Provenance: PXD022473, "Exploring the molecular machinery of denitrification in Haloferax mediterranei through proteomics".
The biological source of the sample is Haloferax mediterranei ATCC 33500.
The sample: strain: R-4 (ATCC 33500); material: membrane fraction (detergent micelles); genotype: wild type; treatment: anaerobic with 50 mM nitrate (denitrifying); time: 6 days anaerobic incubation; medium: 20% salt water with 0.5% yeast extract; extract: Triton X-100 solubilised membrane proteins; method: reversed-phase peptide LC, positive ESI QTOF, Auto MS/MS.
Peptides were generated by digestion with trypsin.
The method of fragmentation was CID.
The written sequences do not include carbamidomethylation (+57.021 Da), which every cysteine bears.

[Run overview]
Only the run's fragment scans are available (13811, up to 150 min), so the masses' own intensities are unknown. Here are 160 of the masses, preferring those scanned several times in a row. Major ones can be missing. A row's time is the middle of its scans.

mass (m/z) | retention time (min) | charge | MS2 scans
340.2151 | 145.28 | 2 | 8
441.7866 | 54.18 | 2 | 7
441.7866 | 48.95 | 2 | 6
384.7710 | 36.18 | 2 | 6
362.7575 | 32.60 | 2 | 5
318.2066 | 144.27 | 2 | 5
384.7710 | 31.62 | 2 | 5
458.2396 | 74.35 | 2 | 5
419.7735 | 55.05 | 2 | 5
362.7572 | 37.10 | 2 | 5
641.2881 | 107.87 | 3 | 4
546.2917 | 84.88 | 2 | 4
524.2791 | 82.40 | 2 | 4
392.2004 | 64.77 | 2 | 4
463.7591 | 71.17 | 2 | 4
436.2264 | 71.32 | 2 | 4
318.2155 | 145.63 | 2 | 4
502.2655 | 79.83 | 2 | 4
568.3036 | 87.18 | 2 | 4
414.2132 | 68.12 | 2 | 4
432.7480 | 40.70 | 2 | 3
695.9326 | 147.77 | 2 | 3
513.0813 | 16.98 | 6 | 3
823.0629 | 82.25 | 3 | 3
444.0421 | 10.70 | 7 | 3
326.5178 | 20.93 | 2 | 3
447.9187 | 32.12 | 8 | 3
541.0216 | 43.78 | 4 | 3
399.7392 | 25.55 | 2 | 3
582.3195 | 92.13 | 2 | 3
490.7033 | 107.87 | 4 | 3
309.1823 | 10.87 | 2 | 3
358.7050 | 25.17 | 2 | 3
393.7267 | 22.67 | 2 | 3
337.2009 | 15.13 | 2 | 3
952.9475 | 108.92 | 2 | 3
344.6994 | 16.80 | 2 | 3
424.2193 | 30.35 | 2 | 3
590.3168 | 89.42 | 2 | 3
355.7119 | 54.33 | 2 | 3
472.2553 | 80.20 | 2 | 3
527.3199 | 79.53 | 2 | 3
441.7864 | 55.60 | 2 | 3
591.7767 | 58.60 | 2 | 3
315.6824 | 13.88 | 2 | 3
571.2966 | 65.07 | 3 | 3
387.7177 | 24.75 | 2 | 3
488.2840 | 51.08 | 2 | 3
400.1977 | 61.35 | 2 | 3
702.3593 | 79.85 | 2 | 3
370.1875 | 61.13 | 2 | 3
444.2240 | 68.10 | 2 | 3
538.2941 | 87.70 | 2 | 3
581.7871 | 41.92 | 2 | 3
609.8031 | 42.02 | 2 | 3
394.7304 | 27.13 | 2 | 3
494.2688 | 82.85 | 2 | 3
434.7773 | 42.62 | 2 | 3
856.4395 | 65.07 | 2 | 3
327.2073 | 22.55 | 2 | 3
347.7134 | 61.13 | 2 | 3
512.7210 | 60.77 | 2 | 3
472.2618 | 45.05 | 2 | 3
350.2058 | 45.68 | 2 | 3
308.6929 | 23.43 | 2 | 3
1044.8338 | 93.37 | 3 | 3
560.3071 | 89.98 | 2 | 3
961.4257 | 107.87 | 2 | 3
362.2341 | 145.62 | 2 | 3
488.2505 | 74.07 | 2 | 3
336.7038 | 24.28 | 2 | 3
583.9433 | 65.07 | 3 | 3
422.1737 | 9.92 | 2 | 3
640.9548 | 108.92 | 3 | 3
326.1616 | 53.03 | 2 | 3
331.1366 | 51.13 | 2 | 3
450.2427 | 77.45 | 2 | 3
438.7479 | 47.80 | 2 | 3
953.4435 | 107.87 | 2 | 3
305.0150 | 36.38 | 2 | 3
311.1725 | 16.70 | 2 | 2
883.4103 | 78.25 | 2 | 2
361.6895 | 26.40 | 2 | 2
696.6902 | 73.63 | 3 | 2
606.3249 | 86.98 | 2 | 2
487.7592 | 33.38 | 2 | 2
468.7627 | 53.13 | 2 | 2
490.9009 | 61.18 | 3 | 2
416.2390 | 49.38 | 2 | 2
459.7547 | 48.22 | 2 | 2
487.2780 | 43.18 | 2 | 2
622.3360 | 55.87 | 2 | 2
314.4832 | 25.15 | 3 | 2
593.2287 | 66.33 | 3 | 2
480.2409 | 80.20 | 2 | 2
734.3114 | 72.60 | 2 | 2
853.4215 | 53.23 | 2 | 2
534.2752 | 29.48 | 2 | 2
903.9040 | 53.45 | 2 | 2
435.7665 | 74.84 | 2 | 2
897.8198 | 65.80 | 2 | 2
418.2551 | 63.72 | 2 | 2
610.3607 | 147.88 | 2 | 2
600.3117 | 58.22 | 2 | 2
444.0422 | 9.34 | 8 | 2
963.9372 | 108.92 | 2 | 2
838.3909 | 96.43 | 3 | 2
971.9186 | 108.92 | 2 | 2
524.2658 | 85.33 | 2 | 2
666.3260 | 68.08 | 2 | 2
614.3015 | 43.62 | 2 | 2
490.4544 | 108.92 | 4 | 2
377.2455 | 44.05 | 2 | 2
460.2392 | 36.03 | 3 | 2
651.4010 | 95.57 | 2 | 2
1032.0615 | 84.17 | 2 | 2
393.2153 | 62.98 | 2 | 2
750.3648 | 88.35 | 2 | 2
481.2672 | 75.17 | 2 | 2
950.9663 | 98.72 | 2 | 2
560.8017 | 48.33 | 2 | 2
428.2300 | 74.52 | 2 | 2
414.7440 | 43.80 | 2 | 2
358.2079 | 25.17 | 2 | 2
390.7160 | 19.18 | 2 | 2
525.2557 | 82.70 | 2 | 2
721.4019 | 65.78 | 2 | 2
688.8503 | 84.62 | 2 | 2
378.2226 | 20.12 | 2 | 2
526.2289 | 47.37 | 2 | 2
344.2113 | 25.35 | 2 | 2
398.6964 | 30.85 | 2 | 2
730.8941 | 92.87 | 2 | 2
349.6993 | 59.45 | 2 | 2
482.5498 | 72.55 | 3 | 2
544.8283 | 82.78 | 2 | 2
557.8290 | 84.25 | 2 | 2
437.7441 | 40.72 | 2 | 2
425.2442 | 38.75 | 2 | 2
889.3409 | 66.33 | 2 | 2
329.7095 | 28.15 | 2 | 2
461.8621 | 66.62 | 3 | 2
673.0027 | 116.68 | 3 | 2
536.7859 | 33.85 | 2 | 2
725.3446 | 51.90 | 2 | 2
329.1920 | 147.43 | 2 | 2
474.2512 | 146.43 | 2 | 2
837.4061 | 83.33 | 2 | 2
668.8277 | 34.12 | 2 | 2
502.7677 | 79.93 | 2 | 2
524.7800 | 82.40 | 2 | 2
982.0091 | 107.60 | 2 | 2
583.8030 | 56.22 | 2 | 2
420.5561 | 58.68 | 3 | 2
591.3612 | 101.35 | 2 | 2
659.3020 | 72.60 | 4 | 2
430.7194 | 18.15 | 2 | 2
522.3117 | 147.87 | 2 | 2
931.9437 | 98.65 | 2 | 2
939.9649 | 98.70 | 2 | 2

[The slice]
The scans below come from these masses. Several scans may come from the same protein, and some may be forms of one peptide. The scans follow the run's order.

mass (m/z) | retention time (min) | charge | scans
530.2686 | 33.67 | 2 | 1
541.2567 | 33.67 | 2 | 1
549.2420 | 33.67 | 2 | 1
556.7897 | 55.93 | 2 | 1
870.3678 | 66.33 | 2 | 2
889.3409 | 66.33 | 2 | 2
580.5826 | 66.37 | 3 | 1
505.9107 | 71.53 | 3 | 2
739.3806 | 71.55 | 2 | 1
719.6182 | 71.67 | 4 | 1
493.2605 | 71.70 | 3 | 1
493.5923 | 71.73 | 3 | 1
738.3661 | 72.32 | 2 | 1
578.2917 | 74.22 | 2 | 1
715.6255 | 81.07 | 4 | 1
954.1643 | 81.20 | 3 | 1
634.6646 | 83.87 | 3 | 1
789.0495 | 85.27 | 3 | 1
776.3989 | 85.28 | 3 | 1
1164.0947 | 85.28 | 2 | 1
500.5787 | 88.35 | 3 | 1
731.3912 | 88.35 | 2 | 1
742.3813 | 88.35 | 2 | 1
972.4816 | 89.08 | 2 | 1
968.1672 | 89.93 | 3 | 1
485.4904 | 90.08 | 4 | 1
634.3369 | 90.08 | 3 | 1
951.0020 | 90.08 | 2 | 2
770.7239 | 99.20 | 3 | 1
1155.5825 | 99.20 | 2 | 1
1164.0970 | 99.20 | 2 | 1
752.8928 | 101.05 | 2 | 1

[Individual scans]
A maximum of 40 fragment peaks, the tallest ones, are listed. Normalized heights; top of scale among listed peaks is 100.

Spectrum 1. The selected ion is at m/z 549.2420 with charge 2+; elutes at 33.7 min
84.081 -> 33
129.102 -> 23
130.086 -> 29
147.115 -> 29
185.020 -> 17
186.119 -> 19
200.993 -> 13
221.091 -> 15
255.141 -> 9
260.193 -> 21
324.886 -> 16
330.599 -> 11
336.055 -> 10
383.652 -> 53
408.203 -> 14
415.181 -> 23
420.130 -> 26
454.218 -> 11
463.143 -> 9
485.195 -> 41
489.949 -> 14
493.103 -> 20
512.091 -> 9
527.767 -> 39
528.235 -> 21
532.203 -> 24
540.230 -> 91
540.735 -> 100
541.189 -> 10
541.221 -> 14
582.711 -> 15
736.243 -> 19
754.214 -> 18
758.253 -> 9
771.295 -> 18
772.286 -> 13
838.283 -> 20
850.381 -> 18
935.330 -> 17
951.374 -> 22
Shortlist: no peptide assigned

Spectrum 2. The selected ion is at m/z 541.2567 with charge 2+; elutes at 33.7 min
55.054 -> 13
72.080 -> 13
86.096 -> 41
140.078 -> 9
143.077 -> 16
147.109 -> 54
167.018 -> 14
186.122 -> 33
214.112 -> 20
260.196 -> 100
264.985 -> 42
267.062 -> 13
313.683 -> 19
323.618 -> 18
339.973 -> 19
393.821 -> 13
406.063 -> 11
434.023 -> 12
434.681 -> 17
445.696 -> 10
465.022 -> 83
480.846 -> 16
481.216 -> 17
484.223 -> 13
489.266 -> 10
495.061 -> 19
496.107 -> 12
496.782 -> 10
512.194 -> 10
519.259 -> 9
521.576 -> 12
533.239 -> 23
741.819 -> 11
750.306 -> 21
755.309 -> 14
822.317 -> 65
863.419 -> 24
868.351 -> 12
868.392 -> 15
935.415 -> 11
Shortlist:
#1 NVIDENDIK, carrying a sodium ion in place of a proton (+21.982 Da) at an undetermined site (0.90)
Peak labels: Imm-V (72.08); Imm-L/I (86.10); y1 (147.11); a2 (186.12); y2 (260.20); y4 (489.27); y6 (755.31); b7 (822.32); y7 (868.39); b8 (935.42)

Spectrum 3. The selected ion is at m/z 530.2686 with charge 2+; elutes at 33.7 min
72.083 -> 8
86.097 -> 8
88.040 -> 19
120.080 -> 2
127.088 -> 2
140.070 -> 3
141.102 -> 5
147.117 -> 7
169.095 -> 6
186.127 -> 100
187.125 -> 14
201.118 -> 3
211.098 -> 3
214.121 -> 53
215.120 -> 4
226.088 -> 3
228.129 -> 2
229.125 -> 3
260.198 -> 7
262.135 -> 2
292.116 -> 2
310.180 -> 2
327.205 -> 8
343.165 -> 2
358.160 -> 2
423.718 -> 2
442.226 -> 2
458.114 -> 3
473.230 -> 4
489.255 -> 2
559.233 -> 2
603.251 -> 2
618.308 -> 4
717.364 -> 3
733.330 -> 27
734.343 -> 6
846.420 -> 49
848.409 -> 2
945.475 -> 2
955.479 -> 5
Against scan 2, the neutral mass is about 21.98 Da lighter. Recurring here: that scan's y2. Shifted by that mass: that scan's y6 to 733.33, y7 to 846.42.
Shortlist:
#1 NVIDENDIK (0.99)
Peak labels: Imm-V (72.08); Imm-L/I (86.10); Imm-D (88.04); a2 (186.13); b2 (214.12); y2 (260.20); b3-NH3 (310.18); b3 (327.21); y6-H2O++ (358.16); y7++ (423.72); b4 (442.23); y5 (618.31); y6 (733.33); y7 (846.42); y8 (945.48)

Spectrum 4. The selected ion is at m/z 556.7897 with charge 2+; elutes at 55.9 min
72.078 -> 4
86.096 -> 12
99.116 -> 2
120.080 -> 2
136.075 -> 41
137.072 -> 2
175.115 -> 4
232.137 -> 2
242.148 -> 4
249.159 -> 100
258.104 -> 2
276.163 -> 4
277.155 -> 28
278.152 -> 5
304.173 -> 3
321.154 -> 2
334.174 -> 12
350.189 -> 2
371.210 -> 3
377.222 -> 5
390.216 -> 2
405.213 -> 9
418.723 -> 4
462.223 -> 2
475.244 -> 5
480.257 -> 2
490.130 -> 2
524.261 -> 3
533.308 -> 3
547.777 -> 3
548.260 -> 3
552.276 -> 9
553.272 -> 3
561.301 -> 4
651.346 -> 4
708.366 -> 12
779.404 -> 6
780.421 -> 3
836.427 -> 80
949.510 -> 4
Shortlist:
#1 YIGAGVFETR (0.99)
Peak labels: Imm-L/I (86.10); Imm-F (120.08); Imm-Y (136.08); internal IGA (242.15); a2 (249.16); y2 (276.16); b2 (277.16); b3 (334.17); b4 (405.21); y8++ (418.72); a6 (533.31); p-H2O++ (547.78); y4 (552.28); b6 (561.30); y5 (651.35); b7 (708.37); y7 (779.40); y8 (836.43); y9 (949.51)

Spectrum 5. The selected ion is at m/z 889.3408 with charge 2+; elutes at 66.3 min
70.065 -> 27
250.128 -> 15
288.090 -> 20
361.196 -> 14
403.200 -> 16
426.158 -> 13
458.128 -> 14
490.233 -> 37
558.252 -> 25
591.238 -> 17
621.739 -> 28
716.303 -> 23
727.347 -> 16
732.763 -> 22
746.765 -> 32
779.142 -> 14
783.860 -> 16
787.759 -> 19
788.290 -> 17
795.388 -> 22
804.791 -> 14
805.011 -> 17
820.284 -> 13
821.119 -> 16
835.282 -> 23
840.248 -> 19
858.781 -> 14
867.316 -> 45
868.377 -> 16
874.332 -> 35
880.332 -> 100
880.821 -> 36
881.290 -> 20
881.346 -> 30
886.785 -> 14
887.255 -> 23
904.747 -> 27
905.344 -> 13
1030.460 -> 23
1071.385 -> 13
Shortlist: none found

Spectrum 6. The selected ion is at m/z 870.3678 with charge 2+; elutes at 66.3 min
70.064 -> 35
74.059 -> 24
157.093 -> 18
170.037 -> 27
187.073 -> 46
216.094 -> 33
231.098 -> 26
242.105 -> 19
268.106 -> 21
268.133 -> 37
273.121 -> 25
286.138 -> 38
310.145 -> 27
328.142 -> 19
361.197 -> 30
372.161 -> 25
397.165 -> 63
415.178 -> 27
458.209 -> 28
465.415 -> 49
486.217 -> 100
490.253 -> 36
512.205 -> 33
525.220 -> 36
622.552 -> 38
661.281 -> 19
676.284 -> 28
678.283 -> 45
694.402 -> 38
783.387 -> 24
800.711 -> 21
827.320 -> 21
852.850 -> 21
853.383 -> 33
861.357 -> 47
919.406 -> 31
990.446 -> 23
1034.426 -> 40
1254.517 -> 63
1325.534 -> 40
Shortlist:
#1 SPTEAGYDGWADEWR (0.90)
Peak labels: Imm-P (70.06); Imm-T (74.06); internal TE (231.10); b3-H2O (268.13); b3 (286.14); y2 (361.20); b4-H2O (397.17); b4 (415.18); b5 (486.22); b6-H2O (525.22); p-H2O++ (861.36); y7 (919.41); y8 (1034.43); y10 (1254.52); y11 (1325.53)

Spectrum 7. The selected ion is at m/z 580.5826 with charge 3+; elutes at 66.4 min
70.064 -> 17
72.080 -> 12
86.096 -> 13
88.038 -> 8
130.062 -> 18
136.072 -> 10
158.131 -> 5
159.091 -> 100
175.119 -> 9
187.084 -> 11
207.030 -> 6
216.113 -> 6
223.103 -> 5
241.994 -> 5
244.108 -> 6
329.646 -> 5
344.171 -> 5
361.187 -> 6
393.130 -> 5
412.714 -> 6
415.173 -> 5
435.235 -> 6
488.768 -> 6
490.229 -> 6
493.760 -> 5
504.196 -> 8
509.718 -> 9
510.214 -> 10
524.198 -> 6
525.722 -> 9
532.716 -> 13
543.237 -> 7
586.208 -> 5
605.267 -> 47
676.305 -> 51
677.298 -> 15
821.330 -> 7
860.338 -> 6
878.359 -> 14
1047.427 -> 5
Shortlist:
#1 SPTEAGYDGWADEWR (0.90)
Peak labels: Imm-P (70.06); Imm-D (88.04); Imm-W (159.09); y1 (175.12); internal GW-CO (216.11); internal GW (244.11); y5-H2O++ (329.65); y2-NH3 (344.17); b6 (543.24); y4 (605.27); y5 (676.31); b8 (821.33); b9-H2O (860.34); b9 (878.36)

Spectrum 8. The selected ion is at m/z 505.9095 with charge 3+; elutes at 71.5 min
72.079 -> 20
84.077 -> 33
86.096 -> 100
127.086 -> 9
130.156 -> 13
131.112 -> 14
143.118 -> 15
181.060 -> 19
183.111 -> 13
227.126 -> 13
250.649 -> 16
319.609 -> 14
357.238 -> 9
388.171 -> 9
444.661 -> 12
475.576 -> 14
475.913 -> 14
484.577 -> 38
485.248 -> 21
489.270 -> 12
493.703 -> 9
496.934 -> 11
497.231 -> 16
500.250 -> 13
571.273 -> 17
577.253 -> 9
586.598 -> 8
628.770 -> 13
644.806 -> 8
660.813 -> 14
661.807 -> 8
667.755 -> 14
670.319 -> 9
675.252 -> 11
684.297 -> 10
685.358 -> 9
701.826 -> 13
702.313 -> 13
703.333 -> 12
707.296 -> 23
Shortlist: unassigned

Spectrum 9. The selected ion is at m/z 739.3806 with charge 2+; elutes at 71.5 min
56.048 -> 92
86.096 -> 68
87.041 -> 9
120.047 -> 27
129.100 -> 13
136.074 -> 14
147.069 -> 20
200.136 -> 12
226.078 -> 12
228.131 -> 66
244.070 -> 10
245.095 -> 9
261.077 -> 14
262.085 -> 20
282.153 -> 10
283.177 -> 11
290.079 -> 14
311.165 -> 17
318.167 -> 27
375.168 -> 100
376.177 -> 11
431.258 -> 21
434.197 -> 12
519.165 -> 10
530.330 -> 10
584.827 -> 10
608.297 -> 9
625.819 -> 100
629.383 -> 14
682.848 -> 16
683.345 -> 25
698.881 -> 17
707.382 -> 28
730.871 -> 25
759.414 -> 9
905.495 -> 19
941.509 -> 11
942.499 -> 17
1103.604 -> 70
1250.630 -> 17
Shortlist:
#1 INM[Oxidation]PTFEVVLGNK (0.90)
Peak labels: Imm-L/I (86.10); y1-H2O (129.10); a2 (200.14); b2 (228.13); internal M[Oxidation]P (245.10); internal NM[Oxidation] (262.09); b3 (375.17); y4 (431.26); y5 (530.33); y11++ (625.82); y6 (629.38); y12++ (682.85); y12++ isotope (683.35); p-CH4SO++ (707.38); p-NH3++ (730.87); y8 (905.50); y10 (1103.60); y11 (1250.63)

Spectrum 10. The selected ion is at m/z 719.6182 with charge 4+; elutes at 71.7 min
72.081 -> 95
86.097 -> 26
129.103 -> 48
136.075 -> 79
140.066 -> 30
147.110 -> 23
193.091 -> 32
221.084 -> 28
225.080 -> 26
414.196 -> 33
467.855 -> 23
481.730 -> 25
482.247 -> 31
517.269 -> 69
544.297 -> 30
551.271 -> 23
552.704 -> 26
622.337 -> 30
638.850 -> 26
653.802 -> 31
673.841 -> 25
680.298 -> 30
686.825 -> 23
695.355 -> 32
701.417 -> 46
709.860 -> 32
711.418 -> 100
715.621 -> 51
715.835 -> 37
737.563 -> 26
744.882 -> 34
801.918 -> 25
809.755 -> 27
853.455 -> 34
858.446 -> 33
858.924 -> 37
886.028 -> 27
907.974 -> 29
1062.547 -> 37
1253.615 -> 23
Shortlist:
#1 YGVEM[Oxidation]RPLVVNLAASGDVKPSDITEAK (0.60)
#2 something unlisted (0.40)
Peak labels: Imm-V (72.08); Imm-L/I (86.10); y1-H2O (129.10); Imm-Y (136.08); y10++ (544.30); y13++ (673.84); y15++ (744.88); y23+++ (809.76); y17++ (858.45); y18++ (907.97)

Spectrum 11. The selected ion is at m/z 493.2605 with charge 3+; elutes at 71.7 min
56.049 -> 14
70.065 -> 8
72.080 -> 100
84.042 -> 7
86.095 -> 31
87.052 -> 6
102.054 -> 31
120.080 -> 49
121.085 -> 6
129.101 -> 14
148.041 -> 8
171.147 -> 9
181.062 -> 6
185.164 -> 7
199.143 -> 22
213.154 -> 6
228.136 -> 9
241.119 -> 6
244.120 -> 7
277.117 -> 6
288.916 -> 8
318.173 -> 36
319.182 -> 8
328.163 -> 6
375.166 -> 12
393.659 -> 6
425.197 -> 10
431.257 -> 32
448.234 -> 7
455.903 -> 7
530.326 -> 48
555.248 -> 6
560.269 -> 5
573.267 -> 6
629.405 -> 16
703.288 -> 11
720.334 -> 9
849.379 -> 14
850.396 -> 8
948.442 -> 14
The same neutral mass as scan 9, at another charge and at about the same time. Shared peaks include that scan's b2, b3, y4 and y5.
Shortlist:
#1 INM[Oxidation]PTFEVVLGNK (0.99)
Peak labels: Imm-P (70.07); Imm-V (72.08); Imm-L/I (86.10); Imm-E (102.05); Imm-F (120.08); Imm-F isotope (121.09); y1-H2O (129.10); internal VV-CO (171.15); internal VV (199.14); b2 (228.14); internal FE (277.12); y3 (318.17); b3 (375.17); y4 (431.26); y5 (530.33); b5-H2O (555.25); b5 (573.27); y6 (629.41); b6 (720.33); b7 (849.38); b8 (948.44)

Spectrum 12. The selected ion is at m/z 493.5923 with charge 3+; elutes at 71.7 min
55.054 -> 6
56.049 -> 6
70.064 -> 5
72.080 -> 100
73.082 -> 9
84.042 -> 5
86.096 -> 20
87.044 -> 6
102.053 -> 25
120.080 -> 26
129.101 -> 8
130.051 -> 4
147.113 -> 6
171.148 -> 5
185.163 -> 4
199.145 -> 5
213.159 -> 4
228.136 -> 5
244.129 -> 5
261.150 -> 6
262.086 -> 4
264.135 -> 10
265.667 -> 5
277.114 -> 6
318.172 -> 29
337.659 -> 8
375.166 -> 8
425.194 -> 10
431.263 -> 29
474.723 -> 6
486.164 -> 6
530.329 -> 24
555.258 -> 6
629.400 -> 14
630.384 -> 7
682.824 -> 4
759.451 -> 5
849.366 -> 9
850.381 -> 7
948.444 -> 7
Shortlist:
#1 INM[Oxidation]PTFEVVLGNK isolated at M+1 (0.99)
Peak labels: Imm-P (70.06); Imm-V (72.08); Imm-V isotope (73.08); Imm-L/I (86.10); Imm-E (102.05); Imm-F (120.08); y1-H2O (129.10); y1 (147.11); internal VV-CO (171.15); internal VL-CO (185.16); internal VV (199.15); internal VL (213.16); b2 (228.14); y2-NH3 (244.13); internal NM[Oxidation] (262.09); y5++ (265.67); y3 (318.17); b3 (375.17); y4 (431.26); y5 (530.33); b5-H2O (555.26); y6 (629.40); b7 (849.37); b8 (948.44)

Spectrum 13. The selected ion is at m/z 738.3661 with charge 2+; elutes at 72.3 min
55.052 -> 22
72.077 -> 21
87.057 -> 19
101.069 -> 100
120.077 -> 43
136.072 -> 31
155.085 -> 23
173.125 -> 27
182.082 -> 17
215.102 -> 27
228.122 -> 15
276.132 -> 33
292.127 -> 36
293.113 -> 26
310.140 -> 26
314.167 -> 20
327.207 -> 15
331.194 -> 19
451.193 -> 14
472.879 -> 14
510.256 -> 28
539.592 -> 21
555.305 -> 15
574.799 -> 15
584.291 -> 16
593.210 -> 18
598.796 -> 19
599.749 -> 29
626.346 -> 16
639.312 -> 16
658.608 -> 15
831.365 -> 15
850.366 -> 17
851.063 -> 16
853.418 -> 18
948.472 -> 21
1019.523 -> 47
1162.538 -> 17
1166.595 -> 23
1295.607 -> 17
Shortlist:
#1 DVVQLAAHNAFQY (0.99)
Peak labels: Imm-Q (101.07); y1 (182.08); b2 (215.10); y2-H2O (292.13); y2-NH3 (293.11); y2 (310.14); b3 (314.17); b5 (555.31); b11-H2O++ (574.80); b6 (626.35); b12-NH3++ (639.31); b9 (948.47); b10 (1019.52); b11 (1166.60)

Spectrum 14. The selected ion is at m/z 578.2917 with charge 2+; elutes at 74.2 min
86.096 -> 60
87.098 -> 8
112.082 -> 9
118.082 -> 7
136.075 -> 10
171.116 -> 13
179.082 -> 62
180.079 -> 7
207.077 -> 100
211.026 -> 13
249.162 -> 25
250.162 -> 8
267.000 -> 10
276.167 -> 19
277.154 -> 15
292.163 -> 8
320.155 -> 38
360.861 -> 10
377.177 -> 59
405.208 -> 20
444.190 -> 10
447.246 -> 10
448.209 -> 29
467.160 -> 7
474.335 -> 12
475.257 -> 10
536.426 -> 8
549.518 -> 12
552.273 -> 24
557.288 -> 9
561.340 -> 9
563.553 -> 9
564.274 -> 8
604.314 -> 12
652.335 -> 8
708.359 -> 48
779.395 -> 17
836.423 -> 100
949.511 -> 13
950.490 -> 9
Relative to scan 4, this peptide measures about 43.00 Da heavier. The peaks in common include that scan's y2, y4, y7, y8 and y9. Shifted by that mass: scan 4's b2 to 320.16, b3 to 377.18, b6 to 604.31.
Shortlist:
#1 [Carbamyl]-YIGAGVFETR (0.90)
Peak labels: Imm-L/I (86.10); Imm-Y (136.08); a1 (179.08); b1 (207.08); y2 (276.17); a2 (292.16); b2 (320.16); b3 (377.18); y3 (405.21); y9++ (475.26); y4 (552.27); b6 (604.31); y6 (708.36); y7 (779.40); y8 (836.42); y9 (949.51)

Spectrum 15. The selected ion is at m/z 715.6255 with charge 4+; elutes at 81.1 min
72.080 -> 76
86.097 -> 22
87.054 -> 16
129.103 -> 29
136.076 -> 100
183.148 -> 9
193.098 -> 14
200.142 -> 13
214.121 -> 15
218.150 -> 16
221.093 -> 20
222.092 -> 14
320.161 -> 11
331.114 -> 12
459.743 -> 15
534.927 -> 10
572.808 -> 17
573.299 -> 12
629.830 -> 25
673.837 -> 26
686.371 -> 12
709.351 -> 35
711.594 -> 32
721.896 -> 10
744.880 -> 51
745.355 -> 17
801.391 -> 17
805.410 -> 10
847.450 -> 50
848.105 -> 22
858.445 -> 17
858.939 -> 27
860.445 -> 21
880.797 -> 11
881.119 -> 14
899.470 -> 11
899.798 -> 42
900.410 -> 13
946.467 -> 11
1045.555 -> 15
Shortlist:
#1 YGVEMRPLVVNLAASGDVKPSDITEAK (0.90)
Peak labels: Imm-V (72.08); Imm-L/I (86.10); y1-H2O (129.10); Imm-Y (136.08); a2 (193.10); y2 (218.15); b2 (221.09); b3 (320.16); b10++ (572.81); b11++ (629.83); y13++ (673.84); b12++ (686.37); y14++ (709.35); b13++ (721.90); y15++ (744.88); y24+++ (847.45); y17++ (858.45); y17++ isotope (858.94); y8 (860.45); y26+++ (899.47); b8 (946.47); b9 (1045.56)

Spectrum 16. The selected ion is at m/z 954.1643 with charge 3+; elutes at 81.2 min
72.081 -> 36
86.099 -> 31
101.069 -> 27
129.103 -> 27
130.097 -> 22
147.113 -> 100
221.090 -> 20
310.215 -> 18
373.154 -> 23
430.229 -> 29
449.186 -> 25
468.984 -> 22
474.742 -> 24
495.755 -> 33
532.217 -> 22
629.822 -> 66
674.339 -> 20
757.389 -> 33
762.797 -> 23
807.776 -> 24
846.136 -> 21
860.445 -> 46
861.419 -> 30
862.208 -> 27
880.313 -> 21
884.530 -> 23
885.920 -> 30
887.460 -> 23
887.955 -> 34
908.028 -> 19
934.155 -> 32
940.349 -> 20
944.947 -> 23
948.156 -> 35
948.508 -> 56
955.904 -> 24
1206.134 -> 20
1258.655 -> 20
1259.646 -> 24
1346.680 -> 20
Shortlist:
#1 YGVEMRPLVVNLAASGDVKPSDITEAK isolated at M+1 (0.90)
Peak labels: Imm-V (72.08); Imm-L/I (86.10); y1-H2O (129.10); y1 (147.11); b2 (221.09); y4-H2O (430.23); b11++ (629.82); y8 (860.45); p-NH3+++ (948.16); y19-H2O++ (948.51); y23++ (1206.13); b11 (1258.66); y12 (1259.65); y13 (1346.68)

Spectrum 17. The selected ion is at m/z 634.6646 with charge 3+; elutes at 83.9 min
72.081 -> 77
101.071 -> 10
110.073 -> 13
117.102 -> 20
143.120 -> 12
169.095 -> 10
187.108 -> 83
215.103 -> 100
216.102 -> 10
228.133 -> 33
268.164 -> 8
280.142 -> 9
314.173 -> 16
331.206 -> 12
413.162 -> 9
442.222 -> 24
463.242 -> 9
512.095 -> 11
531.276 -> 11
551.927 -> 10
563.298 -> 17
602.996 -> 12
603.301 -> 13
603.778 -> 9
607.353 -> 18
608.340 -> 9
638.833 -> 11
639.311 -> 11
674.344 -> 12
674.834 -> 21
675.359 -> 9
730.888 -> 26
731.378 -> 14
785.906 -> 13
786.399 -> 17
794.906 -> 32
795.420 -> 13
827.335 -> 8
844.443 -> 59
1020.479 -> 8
Shortlist:
#1 DVVQLAAHN[Deamidated]AFQYIGVR (0.65)
#2 DVVQLAAHNAFQ[Deamidated]YIGVR (0.25)
Peak labels (top candidate): Imm-V (72.08); Imm-Q (101.07); Imm-H (110.07); a2 (187.11); b2 (215.10); internal VQ (228.13); internal AAH (280.14); b3 (314.17); y3 (331.21); b4 (442.22); y15+++ (563.30); y10++ (603.30); y5 (607.35); b6-H2O (608.34); y11++ (638.83); b12-H2O++ (639.31); y12++ (674.34); y13++ (730.89); b14++ (786.40); y14++ (794.91); y15++ (844.44)

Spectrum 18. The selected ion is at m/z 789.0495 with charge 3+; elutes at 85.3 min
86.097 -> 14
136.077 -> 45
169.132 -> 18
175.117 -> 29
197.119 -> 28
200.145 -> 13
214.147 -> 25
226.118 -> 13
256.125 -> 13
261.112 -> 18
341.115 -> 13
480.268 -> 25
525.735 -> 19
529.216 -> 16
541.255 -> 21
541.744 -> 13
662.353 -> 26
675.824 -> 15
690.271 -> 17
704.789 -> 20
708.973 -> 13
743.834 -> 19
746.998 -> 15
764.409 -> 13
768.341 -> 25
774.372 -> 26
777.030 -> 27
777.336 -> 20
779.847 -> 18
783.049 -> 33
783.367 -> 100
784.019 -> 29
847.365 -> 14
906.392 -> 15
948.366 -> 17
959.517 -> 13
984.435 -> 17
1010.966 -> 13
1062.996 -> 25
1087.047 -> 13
Shortlist: not identified

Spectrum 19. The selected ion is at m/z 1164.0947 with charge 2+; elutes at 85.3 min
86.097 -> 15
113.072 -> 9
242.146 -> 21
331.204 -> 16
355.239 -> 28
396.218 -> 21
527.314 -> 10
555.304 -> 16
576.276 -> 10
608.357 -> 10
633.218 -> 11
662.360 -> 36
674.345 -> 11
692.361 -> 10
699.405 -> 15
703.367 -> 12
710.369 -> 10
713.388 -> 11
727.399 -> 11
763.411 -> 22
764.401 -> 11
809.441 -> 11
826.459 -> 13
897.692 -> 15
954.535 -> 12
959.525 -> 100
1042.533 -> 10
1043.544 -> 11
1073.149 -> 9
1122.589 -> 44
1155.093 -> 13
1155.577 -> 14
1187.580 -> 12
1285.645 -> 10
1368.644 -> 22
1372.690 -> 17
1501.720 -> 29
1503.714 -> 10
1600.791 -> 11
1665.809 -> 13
Shortlist:
#1 QLIAETAVESYYPVTPYAGVR (0.99)
Peak labels: Imm-L/I (86.10); b2 (242.15); y3 (331.20); b3 (355.24); a5 (527.31); b5 (555.30); y6 (662.36); b7-NH3 (710.37); b7 (727.40); y7 (763.41); b8-NH3 (809.44); b8 (826.46); y9 (959.53); b10 (1042.53); y19++ (1043.54); y10 (1122.59); p-H2O++ (1155.09); p-NH3++ (1155.58); b11-H2O (1187.58); y11 (1285.65); b12 (1368.64); y12 (1372.69); y13 (1501.72); y14 (1600.79); b15 (1665.81)

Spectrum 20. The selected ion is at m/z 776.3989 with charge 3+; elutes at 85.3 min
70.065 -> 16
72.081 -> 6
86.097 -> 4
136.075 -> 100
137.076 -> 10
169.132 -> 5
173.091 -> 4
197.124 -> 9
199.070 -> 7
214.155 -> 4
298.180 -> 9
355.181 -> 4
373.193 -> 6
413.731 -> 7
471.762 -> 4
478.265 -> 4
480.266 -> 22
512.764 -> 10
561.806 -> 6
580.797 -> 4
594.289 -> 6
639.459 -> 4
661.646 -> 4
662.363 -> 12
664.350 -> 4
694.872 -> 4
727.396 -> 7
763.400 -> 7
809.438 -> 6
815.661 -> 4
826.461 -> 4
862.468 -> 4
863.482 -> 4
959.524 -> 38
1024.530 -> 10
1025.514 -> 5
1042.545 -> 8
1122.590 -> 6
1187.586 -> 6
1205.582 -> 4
The same neutral mass as scan 19, at another charge and at about the same time. Shared peaks include scan 19's b7, b8, b10, y6, y7, y9 and y10.
Shortlist:
#1 QLIAETAVESYYPVTPYAGVR (0.90)
Peak labels: Imm-P (70.07); Imm-V (72.08); Imm-L/I (86.10); Imm-Y (136.08); internal TA (173.09); a2 (214.16); y9-NH3++ (471.76); y9++ (480.27); y10++ (561.81); y6 (662.36); b7 (727.40); y7 (763.40); b8-NH3 (809.44); b8 (826.46); y8 (862.47); y9 (959.52); b10-H2O (1024.53); b10-NH3 (1025.51); b10 (1042.55); y10 (1122.59); b11-H2O (1187.59); b11 (1205.58)

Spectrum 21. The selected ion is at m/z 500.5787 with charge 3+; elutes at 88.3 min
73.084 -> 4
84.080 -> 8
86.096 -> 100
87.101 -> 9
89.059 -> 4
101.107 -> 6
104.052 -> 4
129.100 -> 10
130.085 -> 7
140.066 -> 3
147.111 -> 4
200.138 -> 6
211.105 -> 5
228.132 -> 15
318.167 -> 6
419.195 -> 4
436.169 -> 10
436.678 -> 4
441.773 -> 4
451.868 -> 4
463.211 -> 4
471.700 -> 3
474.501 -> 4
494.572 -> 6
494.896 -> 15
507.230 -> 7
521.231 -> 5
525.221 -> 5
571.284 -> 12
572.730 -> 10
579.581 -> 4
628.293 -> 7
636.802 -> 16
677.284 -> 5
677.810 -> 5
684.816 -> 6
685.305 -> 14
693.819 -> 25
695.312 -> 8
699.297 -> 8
Shortlist:
#1 INMPTFEVVLGNK and a calcium ion in place of two protons (+37.947 Da), position not fixed by the fragments (0.30)
#2 something unlisted (0.70)
Peak labels: Imm-K-NH3 (84.08); Imm-L/I (86.10); Imm-L/I isotope (87.10); Imm-K (101.11); Imm-M (104.05); y1-H2O (129.10); y1-NH3 (130.09); y1 (147.11); a2 (200.14); b2-NH3 (211.11); b2 (228.13); p-H2O+++ (494.57); p-NH3+++ (494.90); y10++ (571.28); y11-NH3++ (628.29); y11++ (636.80); y12-H2O++ (684.82); y12-NH3++ (685.31); y12++ (693.82)

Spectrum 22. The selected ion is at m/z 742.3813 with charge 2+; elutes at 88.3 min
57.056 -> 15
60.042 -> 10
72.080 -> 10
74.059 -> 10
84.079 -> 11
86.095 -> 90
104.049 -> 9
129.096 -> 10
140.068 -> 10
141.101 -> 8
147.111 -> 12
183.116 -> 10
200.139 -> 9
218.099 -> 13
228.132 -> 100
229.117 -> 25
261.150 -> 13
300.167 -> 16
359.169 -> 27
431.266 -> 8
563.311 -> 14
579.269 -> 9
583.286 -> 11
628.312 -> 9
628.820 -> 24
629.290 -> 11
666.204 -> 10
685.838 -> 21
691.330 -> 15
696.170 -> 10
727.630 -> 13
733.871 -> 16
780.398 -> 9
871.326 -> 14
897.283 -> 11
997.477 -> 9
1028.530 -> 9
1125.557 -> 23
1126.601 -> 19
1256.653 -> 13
Against scan 9, the neutral mass is about 6.00 Da heavier. The peaks in common include scan 9's b2 and y4. Moved by the same mass, divided by the ion's charge: that scan's y11 to 1256.65, y11++ to 628.82, y12++ to 685.84.
Shortlist:
#1 INMPTFEVVLGNK + a sodium ion in place of a proton (+21.982 Da) (site open) (0.90)
Peak labels: Imm-V (72.08); Imm-T (74.06); Imm-K-NH3 (84.08); Imm-L/I (86.10); y1 (147.11); a2 (200.14); b2 (228.13); y2 (261.15); y3-H2O (300.17); b3 (359.17); y4 (431.27); y11++ (628.82); y12++ (685.84); p-NH3++ (733.87); y9 (1028.53); y11 (1256.65)

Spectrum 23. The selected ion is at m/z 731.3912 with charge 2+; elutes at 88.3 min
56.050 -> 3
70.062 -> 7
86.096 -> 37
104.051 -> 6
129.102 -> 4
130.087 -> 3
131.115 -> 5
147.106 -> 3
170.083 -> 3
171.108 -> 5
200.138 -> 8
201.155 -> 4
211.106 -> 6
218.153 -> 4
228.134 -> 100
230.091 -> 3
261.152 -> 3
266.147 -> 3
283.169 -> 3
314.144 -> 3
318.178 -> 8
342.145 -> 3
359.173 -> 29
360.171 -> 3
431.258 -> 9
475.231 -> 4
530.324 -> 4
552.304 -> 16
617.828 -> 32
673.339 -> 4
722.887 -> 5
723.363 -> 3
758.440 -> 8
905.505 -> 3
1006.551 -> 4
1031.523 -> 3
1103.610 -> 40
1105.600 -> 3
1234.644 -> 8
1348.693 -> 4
Against scan 9, the neutral mass is about 15.98 Da lighter. Shared peaks include scan 9's b2, y4, y5, y8 and y10. Moved by the same mass, divided by the ion's charge: that scan's y11 to 1234.64, y11++ to 617.83.
Shortlist:
#1 INMPTFEVVLGNK (0.99)
Peak labels: Imm-P (70.06); Imm-L/I (86.10); Imm-M (104.05); y1-H2O (129.10); y1-NH3 (130.09); a2 (200.14); b2-NH3 (211.11); b2 (228.13); y2 (261.15); y3 (318.18); b3-NH3 (342.15); b3 (359.17); y4 (431.26); y5 (530.32); y10++ (552.30); y11++ (617.83); p-NH3++ (722.89); y7 (758.44); y8 (905.51); y9 (1006.55); b9 (1031.52); y10 (1103.61); y11 (1234.64); y12 (1348.69)

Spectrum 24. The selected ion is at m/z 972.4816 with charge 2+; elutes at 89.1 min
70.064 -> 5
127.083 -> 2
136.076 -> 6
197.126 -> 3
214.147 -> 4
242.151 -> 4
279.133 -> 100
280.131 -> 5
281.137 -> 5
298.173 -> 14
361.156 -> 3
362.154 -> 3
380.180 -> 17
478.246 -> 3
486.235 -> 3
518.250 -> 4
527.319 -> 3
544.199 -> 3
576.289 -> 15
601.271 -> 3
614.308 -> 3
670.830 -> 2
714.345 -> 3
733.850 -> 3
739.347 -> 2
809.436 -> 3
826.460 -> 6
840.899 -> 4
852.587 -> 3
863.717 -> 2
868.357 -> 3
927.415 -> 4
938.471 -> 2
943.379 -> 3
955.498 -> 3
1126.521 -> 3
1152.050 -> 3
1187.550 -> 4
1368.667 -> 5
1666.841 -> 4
Against scan 19, this peptide measures about 383.23 Da lighter. Recurring here: scan 19's b2, b8 and b12. Shifted by that mass: scan 19's y6 to 279.13 (y2 here), y7 to 380.18 (y3 here).
Shortlist:
#1 QLIAETAVESYYPVTPY (0.85)
#2 something unlisted (0.15)
Peak labels: Imm-P (70.06); Imm-Y (136.08); b2 (242.15); y2 (279.13); internal PVT (298.17); y3 (380.18); b8-NH3 (809.44); b8 (826.46); b9-NH3 (938.47); b9 (955.50); b12 (1368.67)

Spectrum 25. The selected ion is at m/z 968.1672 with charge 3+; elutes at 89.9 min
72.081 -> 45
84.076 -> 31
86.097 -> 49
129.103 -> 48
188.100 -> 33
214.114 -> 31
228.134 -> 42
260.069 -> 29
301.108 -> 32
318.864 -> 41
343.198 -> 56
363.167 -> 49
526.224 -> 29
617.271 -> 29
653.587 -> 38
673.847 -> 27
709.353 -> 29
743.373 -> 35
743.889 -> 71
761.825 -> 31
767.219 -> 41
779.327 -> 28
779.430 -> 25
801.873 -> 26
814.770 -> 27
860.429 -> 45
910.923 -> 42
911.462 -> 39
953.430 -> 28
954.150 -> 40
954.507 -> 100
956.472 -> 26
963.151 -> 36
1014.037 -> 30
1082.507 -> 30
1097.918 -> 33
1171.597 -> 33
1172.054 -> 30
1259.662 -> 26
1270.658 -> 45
Shortlist:
#1 [Carbamyl]-YGVEMRPLVVNLAASGDVKPSDITEAK (0.40)
#2 something unlisted (0.60)
Peak labels: Imm-V (72.08); Imm-L/I (86.10); y1-H2O (129.10); internal DVK (343.20); b3 (363.17); y13++ (673.85); y14++ (709.35); y8 (860.43); y20++ (1014.04); b22++ (1171.60); y12 (1259.66); y24++ (1270.66)

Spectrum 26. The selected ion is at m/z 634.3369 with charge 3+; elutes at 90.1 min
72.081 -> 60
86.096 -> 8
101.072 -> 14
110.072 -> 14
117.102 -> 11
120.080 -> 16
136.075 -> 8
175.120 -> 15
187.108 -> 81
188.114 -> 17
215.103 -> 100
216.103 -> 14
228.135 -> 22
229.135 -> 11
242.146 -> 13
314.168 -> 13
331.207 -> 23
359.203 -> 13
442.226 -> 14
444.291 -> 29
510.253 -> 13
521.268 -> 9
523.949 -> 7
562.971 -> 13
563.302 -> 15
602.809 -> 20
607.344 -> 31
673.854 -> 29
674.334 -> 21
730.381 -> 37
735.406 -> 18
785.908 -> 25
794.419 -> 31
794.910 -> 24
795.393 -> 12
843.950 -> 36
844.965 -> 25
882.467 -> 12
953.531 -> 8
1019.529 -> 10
Compared with scan 13, the neutral mass is about 425.27 Da heavier. The peaks in common include that scan's b2, b3 and b10. Shifted by that mass: that scan's y1 to 607.34 (y5 here), y2 to 735.41 (y6 here).
Shortlist:
#1 DVVQLAAHNAFQYIGVR (0.99)
Peak labels: Imm-V (72.08); Imm-L/I (86.10); Imm-H (110.07); Imm-F (120.08); Imm-Y (136.08); y1 (175.12); a2 (187.11); b2 (215.10); internal VQ (228.14); internal QL (242.15); b3 (314.17); y3 (331.21); b4 (442.23); y4 (444.29); y15+++ (562.97); y15+++ isotope (563.30); y10++ (602.81); y5 (607.34); y12++ (673.85); y13++ (730.38); y6 (735.41); b14++ (785.91); y14++ (794.42); y15++ (843.95); y7 (882.47); y8 (953.53); b10 (1019.53)

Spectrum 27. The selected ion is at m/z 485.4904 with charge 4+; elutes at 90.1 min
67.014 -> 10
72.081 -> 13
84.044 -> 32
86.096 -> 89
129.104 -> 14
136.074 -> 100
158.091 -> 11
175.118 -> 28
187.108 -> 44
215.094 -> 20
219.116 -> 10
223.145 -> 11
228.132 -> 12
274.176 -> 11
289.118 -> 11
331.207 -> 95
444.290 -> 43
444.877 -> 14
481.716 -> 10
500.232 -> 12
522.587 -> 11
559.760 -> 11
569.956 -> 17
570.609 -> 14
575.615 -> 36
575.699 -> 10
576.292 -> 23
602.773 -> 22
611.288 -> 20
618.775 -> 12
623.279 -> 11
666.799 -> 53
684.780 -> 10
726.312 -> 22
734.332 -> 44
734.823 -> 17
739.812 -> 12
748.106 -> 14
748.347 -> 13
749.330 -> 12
Shortlist:
#1 DVVQLAAHNAFQYIGVR plus a calcium ion in place of two protons (+37.947 Da), site not determined (0.40)
#2 something unlisted (0.60)
Peak labels: Imm-V (72.08); Imm-Q-NH3 (84.04); Imm-L/I (86.10); Imm-Y (136.07); y1-NH3 (158.09); y1 (175.12); internal VQ (228.13); y3 (331.21); y4 (444.29); b11++ (602.77); b12++ (666.80); b13-NH3++ (739.81)

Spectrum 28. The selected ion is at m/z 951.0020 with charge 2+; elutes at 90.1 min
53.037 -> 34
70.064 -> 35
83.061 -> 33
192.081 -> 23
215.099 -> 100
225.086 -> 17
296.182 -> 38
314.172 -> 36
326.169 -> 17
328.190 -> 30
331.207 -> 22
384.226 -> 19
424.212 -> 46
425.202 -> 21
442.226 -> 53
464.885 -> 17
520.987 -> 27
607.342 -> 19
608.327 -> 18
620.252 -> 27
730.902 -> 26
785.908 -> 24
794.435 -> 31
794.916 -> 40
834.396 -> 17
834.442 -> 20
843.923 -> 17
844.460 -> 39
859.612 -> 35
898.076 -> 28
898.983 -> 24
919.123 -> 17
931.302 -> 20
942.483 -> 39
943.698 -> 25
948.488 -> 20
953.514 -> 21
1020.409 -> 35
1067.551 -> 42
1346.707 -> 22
Same neutral mass as scan 26, in a different charge state and at about the same time. Shared peaks include scan 26's b2, b3, b4, b14++, y3, y5, y8 and y14++.
Shortlist:
#1 DVVQLAAHNAFQYIGVR (0.90)
Peak labels: b2 (215.10); b3 (314.17); y3 (331.21); b4-H2O (424.21); b4-NH3 (425.20); b4 (442.23); y5 (607.34); b6-H2O (608.33); b14++ (785.91); y14++ (794.44); b8 (834.44); p-NH3++ (942.48); b9 (948.49); y8 (953.51); y9 (1067.55); y12 (1346.71)

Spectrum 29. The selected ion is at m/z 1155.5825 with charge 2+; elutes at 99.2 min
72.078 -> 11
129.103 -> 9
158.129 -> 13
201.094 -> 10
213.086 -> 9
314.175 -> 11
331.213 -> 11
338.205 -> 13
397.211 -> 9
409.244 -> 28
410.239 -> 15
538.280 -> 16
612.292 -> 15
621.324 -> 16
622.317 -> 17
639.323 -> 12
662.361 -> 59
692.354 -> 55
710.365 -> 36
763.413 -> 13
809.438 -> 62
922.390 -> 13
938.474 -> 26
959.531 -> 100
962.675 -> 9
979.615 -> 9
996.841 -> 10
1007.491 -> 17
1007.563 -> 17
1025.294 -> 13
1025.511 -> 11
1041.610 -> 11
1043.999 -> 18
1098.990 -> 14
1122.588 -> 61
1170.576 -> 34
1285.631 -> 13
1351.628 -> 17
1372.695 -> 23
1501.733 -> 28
Relative to scan 19, this peptide measures about 17.02 Da lighter. The peaks in common include that scan's y3, y6, y7, y9, y10, y12 and y13. Moved by the same mass: that scan's b3 to 338.21, b5 to 538.28, b7 to 710.37, b8 to 809.44, b10 to 1025.51.
Shortlist:
#1 [Gln->pyro-Glu]-QLIAETAVESYYPVTPYAGVR (0.99)
Peak labels: Imm-V (72.08); y3 (331.21); b3 (338.21); b4 (409.24); b5 (538.28); b6-H2O (621.32); b6-NH3 (622.32); b6 (639.32); y6 (662.36); b7-H2O (692.35); b7 (710.37); y7 (763.41); b8 (809.44); b9 (938.47); y9 (959.53); b10-H2O (1007.49); b10 (1025.51); y10 (1122.59); b11-H2O (1170.58); b12 (1351.63); y12 (1372.70); y13 (1501.73)

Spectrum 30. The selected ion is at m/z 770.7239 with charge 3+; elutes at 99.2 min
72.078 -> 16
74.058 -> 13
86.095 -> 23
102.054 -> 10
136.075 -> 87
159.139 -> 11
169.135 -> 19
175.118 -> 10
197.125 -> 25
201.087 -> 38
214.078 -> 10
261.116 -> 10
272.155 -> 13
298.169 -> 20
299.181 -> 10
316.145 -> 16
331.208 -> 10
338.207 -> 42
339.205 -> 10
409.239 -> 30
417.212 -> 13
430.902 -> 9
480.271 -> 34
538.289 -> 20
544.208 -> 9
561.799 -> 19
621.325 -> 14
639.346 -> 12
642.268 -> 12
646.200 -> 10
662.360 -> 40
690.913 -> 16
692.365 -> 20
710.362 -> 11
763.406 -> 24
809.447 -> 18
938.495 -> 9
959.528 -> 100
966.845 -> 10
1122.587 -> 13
The same neutral mass as scan 29, in a different charge state and at about the same time. Shared peaks include that scan's b7, b8, b9, y3, y6, y7, y9 and y10.
Shortlist:
#1 [Gln->pyro-Glu]-QLIAETAVESYYPVTPYAGVR (0.99)
Peak labels: Imm-L/I (86.10); Imm-E (102.05); Imm-Y (136.08); y1 (175.12); a2 (197.13); internal AE (201.09); y3 (331.21); b3 (338.21); b4 (409.24); y9++ (480.27); b5 (538.29); y10++ (561.80); b6-H2O (621.33); b6 (639.35); y6 (662.36); b7-H2O (692.37); b7 (710.36); y7 (763.41); b8 (809.45); b9 (938.50); y9 (959.53); y10 (1122.59)

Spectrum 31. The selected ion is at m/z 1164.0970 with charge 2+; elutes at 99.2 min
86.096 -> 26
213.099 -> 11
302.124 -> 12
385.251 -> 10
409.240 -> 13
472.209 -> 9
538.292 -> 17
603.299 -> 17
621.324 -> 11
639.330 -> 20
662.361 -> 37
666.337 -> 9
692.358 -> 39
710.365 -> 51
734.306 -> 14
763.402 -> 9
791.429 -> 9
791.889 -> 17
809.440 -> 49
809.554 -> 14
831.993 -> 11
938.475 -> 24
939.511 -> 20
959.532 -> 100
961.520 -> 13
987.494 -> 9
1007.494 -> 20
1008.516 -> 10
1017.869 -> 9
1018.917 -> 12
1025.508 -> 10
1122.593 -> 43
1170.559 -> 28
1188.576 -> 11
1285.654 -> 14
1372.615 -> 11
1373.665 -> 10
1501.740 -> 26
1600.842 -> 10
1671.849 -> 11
Same neutral mass as scan 20, at another charge, but 14 min later. Shared peaks include that scan's y6, y7, y9 and y10.
Shortlist:
#1 QLIAETAVESYYPVTPYAGVR (0.90)
Peak labels: Imm-L/I (86.10); b4-NH3 (409.24); b5-NH3 (538.29); b6-NH3 (639.33); y6 (662.36); b7-NH3 (710.37); y7 (763.40); y14-H2O++ (791.89); b8-NH3 (809.44); b9-NH3 (938.48); y9 (959.53); b10-NH3 (1025.51); y10 (1122.59); b11-NH3 (1188.58); y11 (1285.65); y13 (1501.74); y15 (1671.85)

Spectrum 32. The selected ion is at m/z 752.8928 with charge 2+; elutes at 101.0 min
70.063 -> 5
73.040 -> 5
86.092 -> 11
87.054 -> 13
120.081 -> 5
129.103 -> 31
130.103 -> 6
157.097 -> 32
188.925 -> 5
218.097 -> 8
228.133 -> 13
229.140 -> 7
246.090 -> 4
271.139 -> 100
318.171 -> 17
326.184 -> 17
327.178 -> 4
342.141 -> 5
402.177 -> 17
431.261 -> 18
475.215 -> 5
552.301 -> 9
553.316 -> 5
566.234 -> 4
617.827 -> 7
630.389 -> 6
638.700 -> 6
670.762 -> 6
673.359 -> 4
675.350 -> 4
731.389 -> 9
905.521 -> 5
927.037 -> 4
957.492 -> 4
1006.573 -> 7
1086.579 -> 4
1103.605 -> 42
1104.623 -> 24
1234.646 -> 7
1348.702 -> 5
Relative to scan 23, this peptide measures about 43.00 Da heavier. The peaks in common include that scan's y4, y8, y10, y10++, y11, y11++ and y12. Shifted by that mass: that scan's b2 to 271.14, b3 to 402.18.
Shortlist:
#1 [Carbamyl]-INMPTFEVVLGNK (0.85)
#2 something unlisted (0.15)
Peak labels: Imm-P (70.06); Imm-N (87.05); Imm-F (120.08); a1 (129.10); b1 (157.10); internal NM-CO (218.10); internal NM (246.09); b2 (271.14); b3 (402.18); y4 (431.26); internal PTFE (475.22); y10++ (552.30); y11++ (617.83); y8 (905.52); y10-NH3 (1086.58); y10 (1103.61); y11 (1234.65); y12 (1348.70)

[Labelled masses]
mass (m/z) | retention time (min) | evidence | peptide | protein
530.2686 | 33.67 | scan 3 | NVIDENDIK | znuA
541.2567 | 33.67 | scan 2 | NVIDENDIK and a sodium ion in place of a proton (+21.982 Da), position not fixed by the fragments | znuA
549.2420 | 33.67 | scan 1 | unlabelled | -
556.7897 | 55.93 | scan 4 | YIGAGVFETR | znuA
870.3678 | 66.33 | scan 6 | SPTEAGYDGWADEWR | znuA
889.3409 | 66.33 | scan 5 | unlabelled | -
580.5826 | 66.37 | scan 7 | SPTEAGYDGWADEWR | znuA
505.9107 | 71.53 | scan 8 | unlabelled | -
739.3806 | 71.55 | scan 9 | INM[Oxidation]PTFEVVLGNK | znuA
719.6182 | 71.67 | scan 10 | YGVEM[Oxidation]RPLVVNLAASGDVKPSDITEAK (uncertain) | znuA, if the peptide is right
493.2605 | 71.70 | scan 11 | INM[Oxidation]PTFEVVLGNK | znuA
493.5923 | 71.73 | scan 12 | INM[Oxidation]PTFEVVLGNK isolated at M+1 | znuA
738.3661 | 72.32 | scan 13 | DVVQLAAHNAFQY | znuA
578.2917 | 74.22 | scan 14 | [Carbamyl]-YIGAGVFETR | znuA
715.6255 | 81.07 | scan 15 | YGVEMRPLVVNLAASGDVKPSDITEAK | znuA
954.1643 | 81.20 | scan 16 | YGVEMRPLVVNLAASGDVKPSDITEAK isolated at M+1 | znuA
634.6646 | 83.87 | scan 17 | DVVQLAAHN[Deamidated]AFQYIGVR (site uncertain) | znuA
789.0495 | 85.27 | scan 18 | unlabelled | -
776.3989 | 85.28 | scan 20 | QLIAETAVESYYPVTPYAGVR | znuA
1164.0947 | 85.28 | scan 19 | QLIAETAVESYYPVTPYAGVR | znuA
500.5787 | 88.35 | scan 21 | INMPTFEVVLGNK, carrying a calcium ion in place of two protons (+37.947 Da) at an undetermined site (only a guess) | znuA, if the peptide is right
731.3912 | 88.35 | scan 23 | INMPTFEVVLGNK | znuA
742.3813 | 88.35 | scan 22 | INMPTFEVVLGNK with a sodium ion in place of a proton (+21.982 Da); the site is not settled | znuA
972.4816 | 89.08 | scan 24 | QLIAETAVESYYPVTPY | znuA
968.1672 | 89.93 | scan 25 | [Carbamyl]-YGVEMRPLVVNLAASGDVKPSDITEAK (only a guess) | znuA, if the peptide is right
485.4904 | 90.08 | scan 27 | DVVQLAAHNAFQYIGVR + a calcium ion in place of two protons (+37.947 Da) (site open) (only a guess) | znuA, if the peptide is right
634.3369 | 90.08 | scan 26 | DVVQLAAHNAFQYIGVR | znuA
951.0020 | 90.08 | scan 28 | DVVQLAAHNAFQYIGVR | znuA
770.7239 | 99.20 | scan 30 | [Gln->pyro-Glu]-QLIAETAVESYYPVTPYAGVR | znuA
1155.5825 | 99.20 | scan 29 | [Gln->pyro-Glu]-QLIAETAVESYYPVTPYAGVR | znuA
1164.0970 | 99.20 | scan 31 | QLIAETAVESYYPVTPYAGVR | znuA
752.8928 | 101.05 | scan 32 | [Carbamyl]-INMPTFEVVLGNK | znuA

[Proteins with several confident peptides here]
- Scans 2, 3, 4, 6, 7, 9, 11, 12, 13, 14, 15, 16, 17, 19, 20, 22, 23, 24, 26, 28, 29, 30, 31 and 32: 9 peptides of Adhesin (znuA, I3R775). These scans cover residues 224-286, 291-311 and 328-355 of its 358 residues. Scans 10, 21, 25 and 27 may belong here too.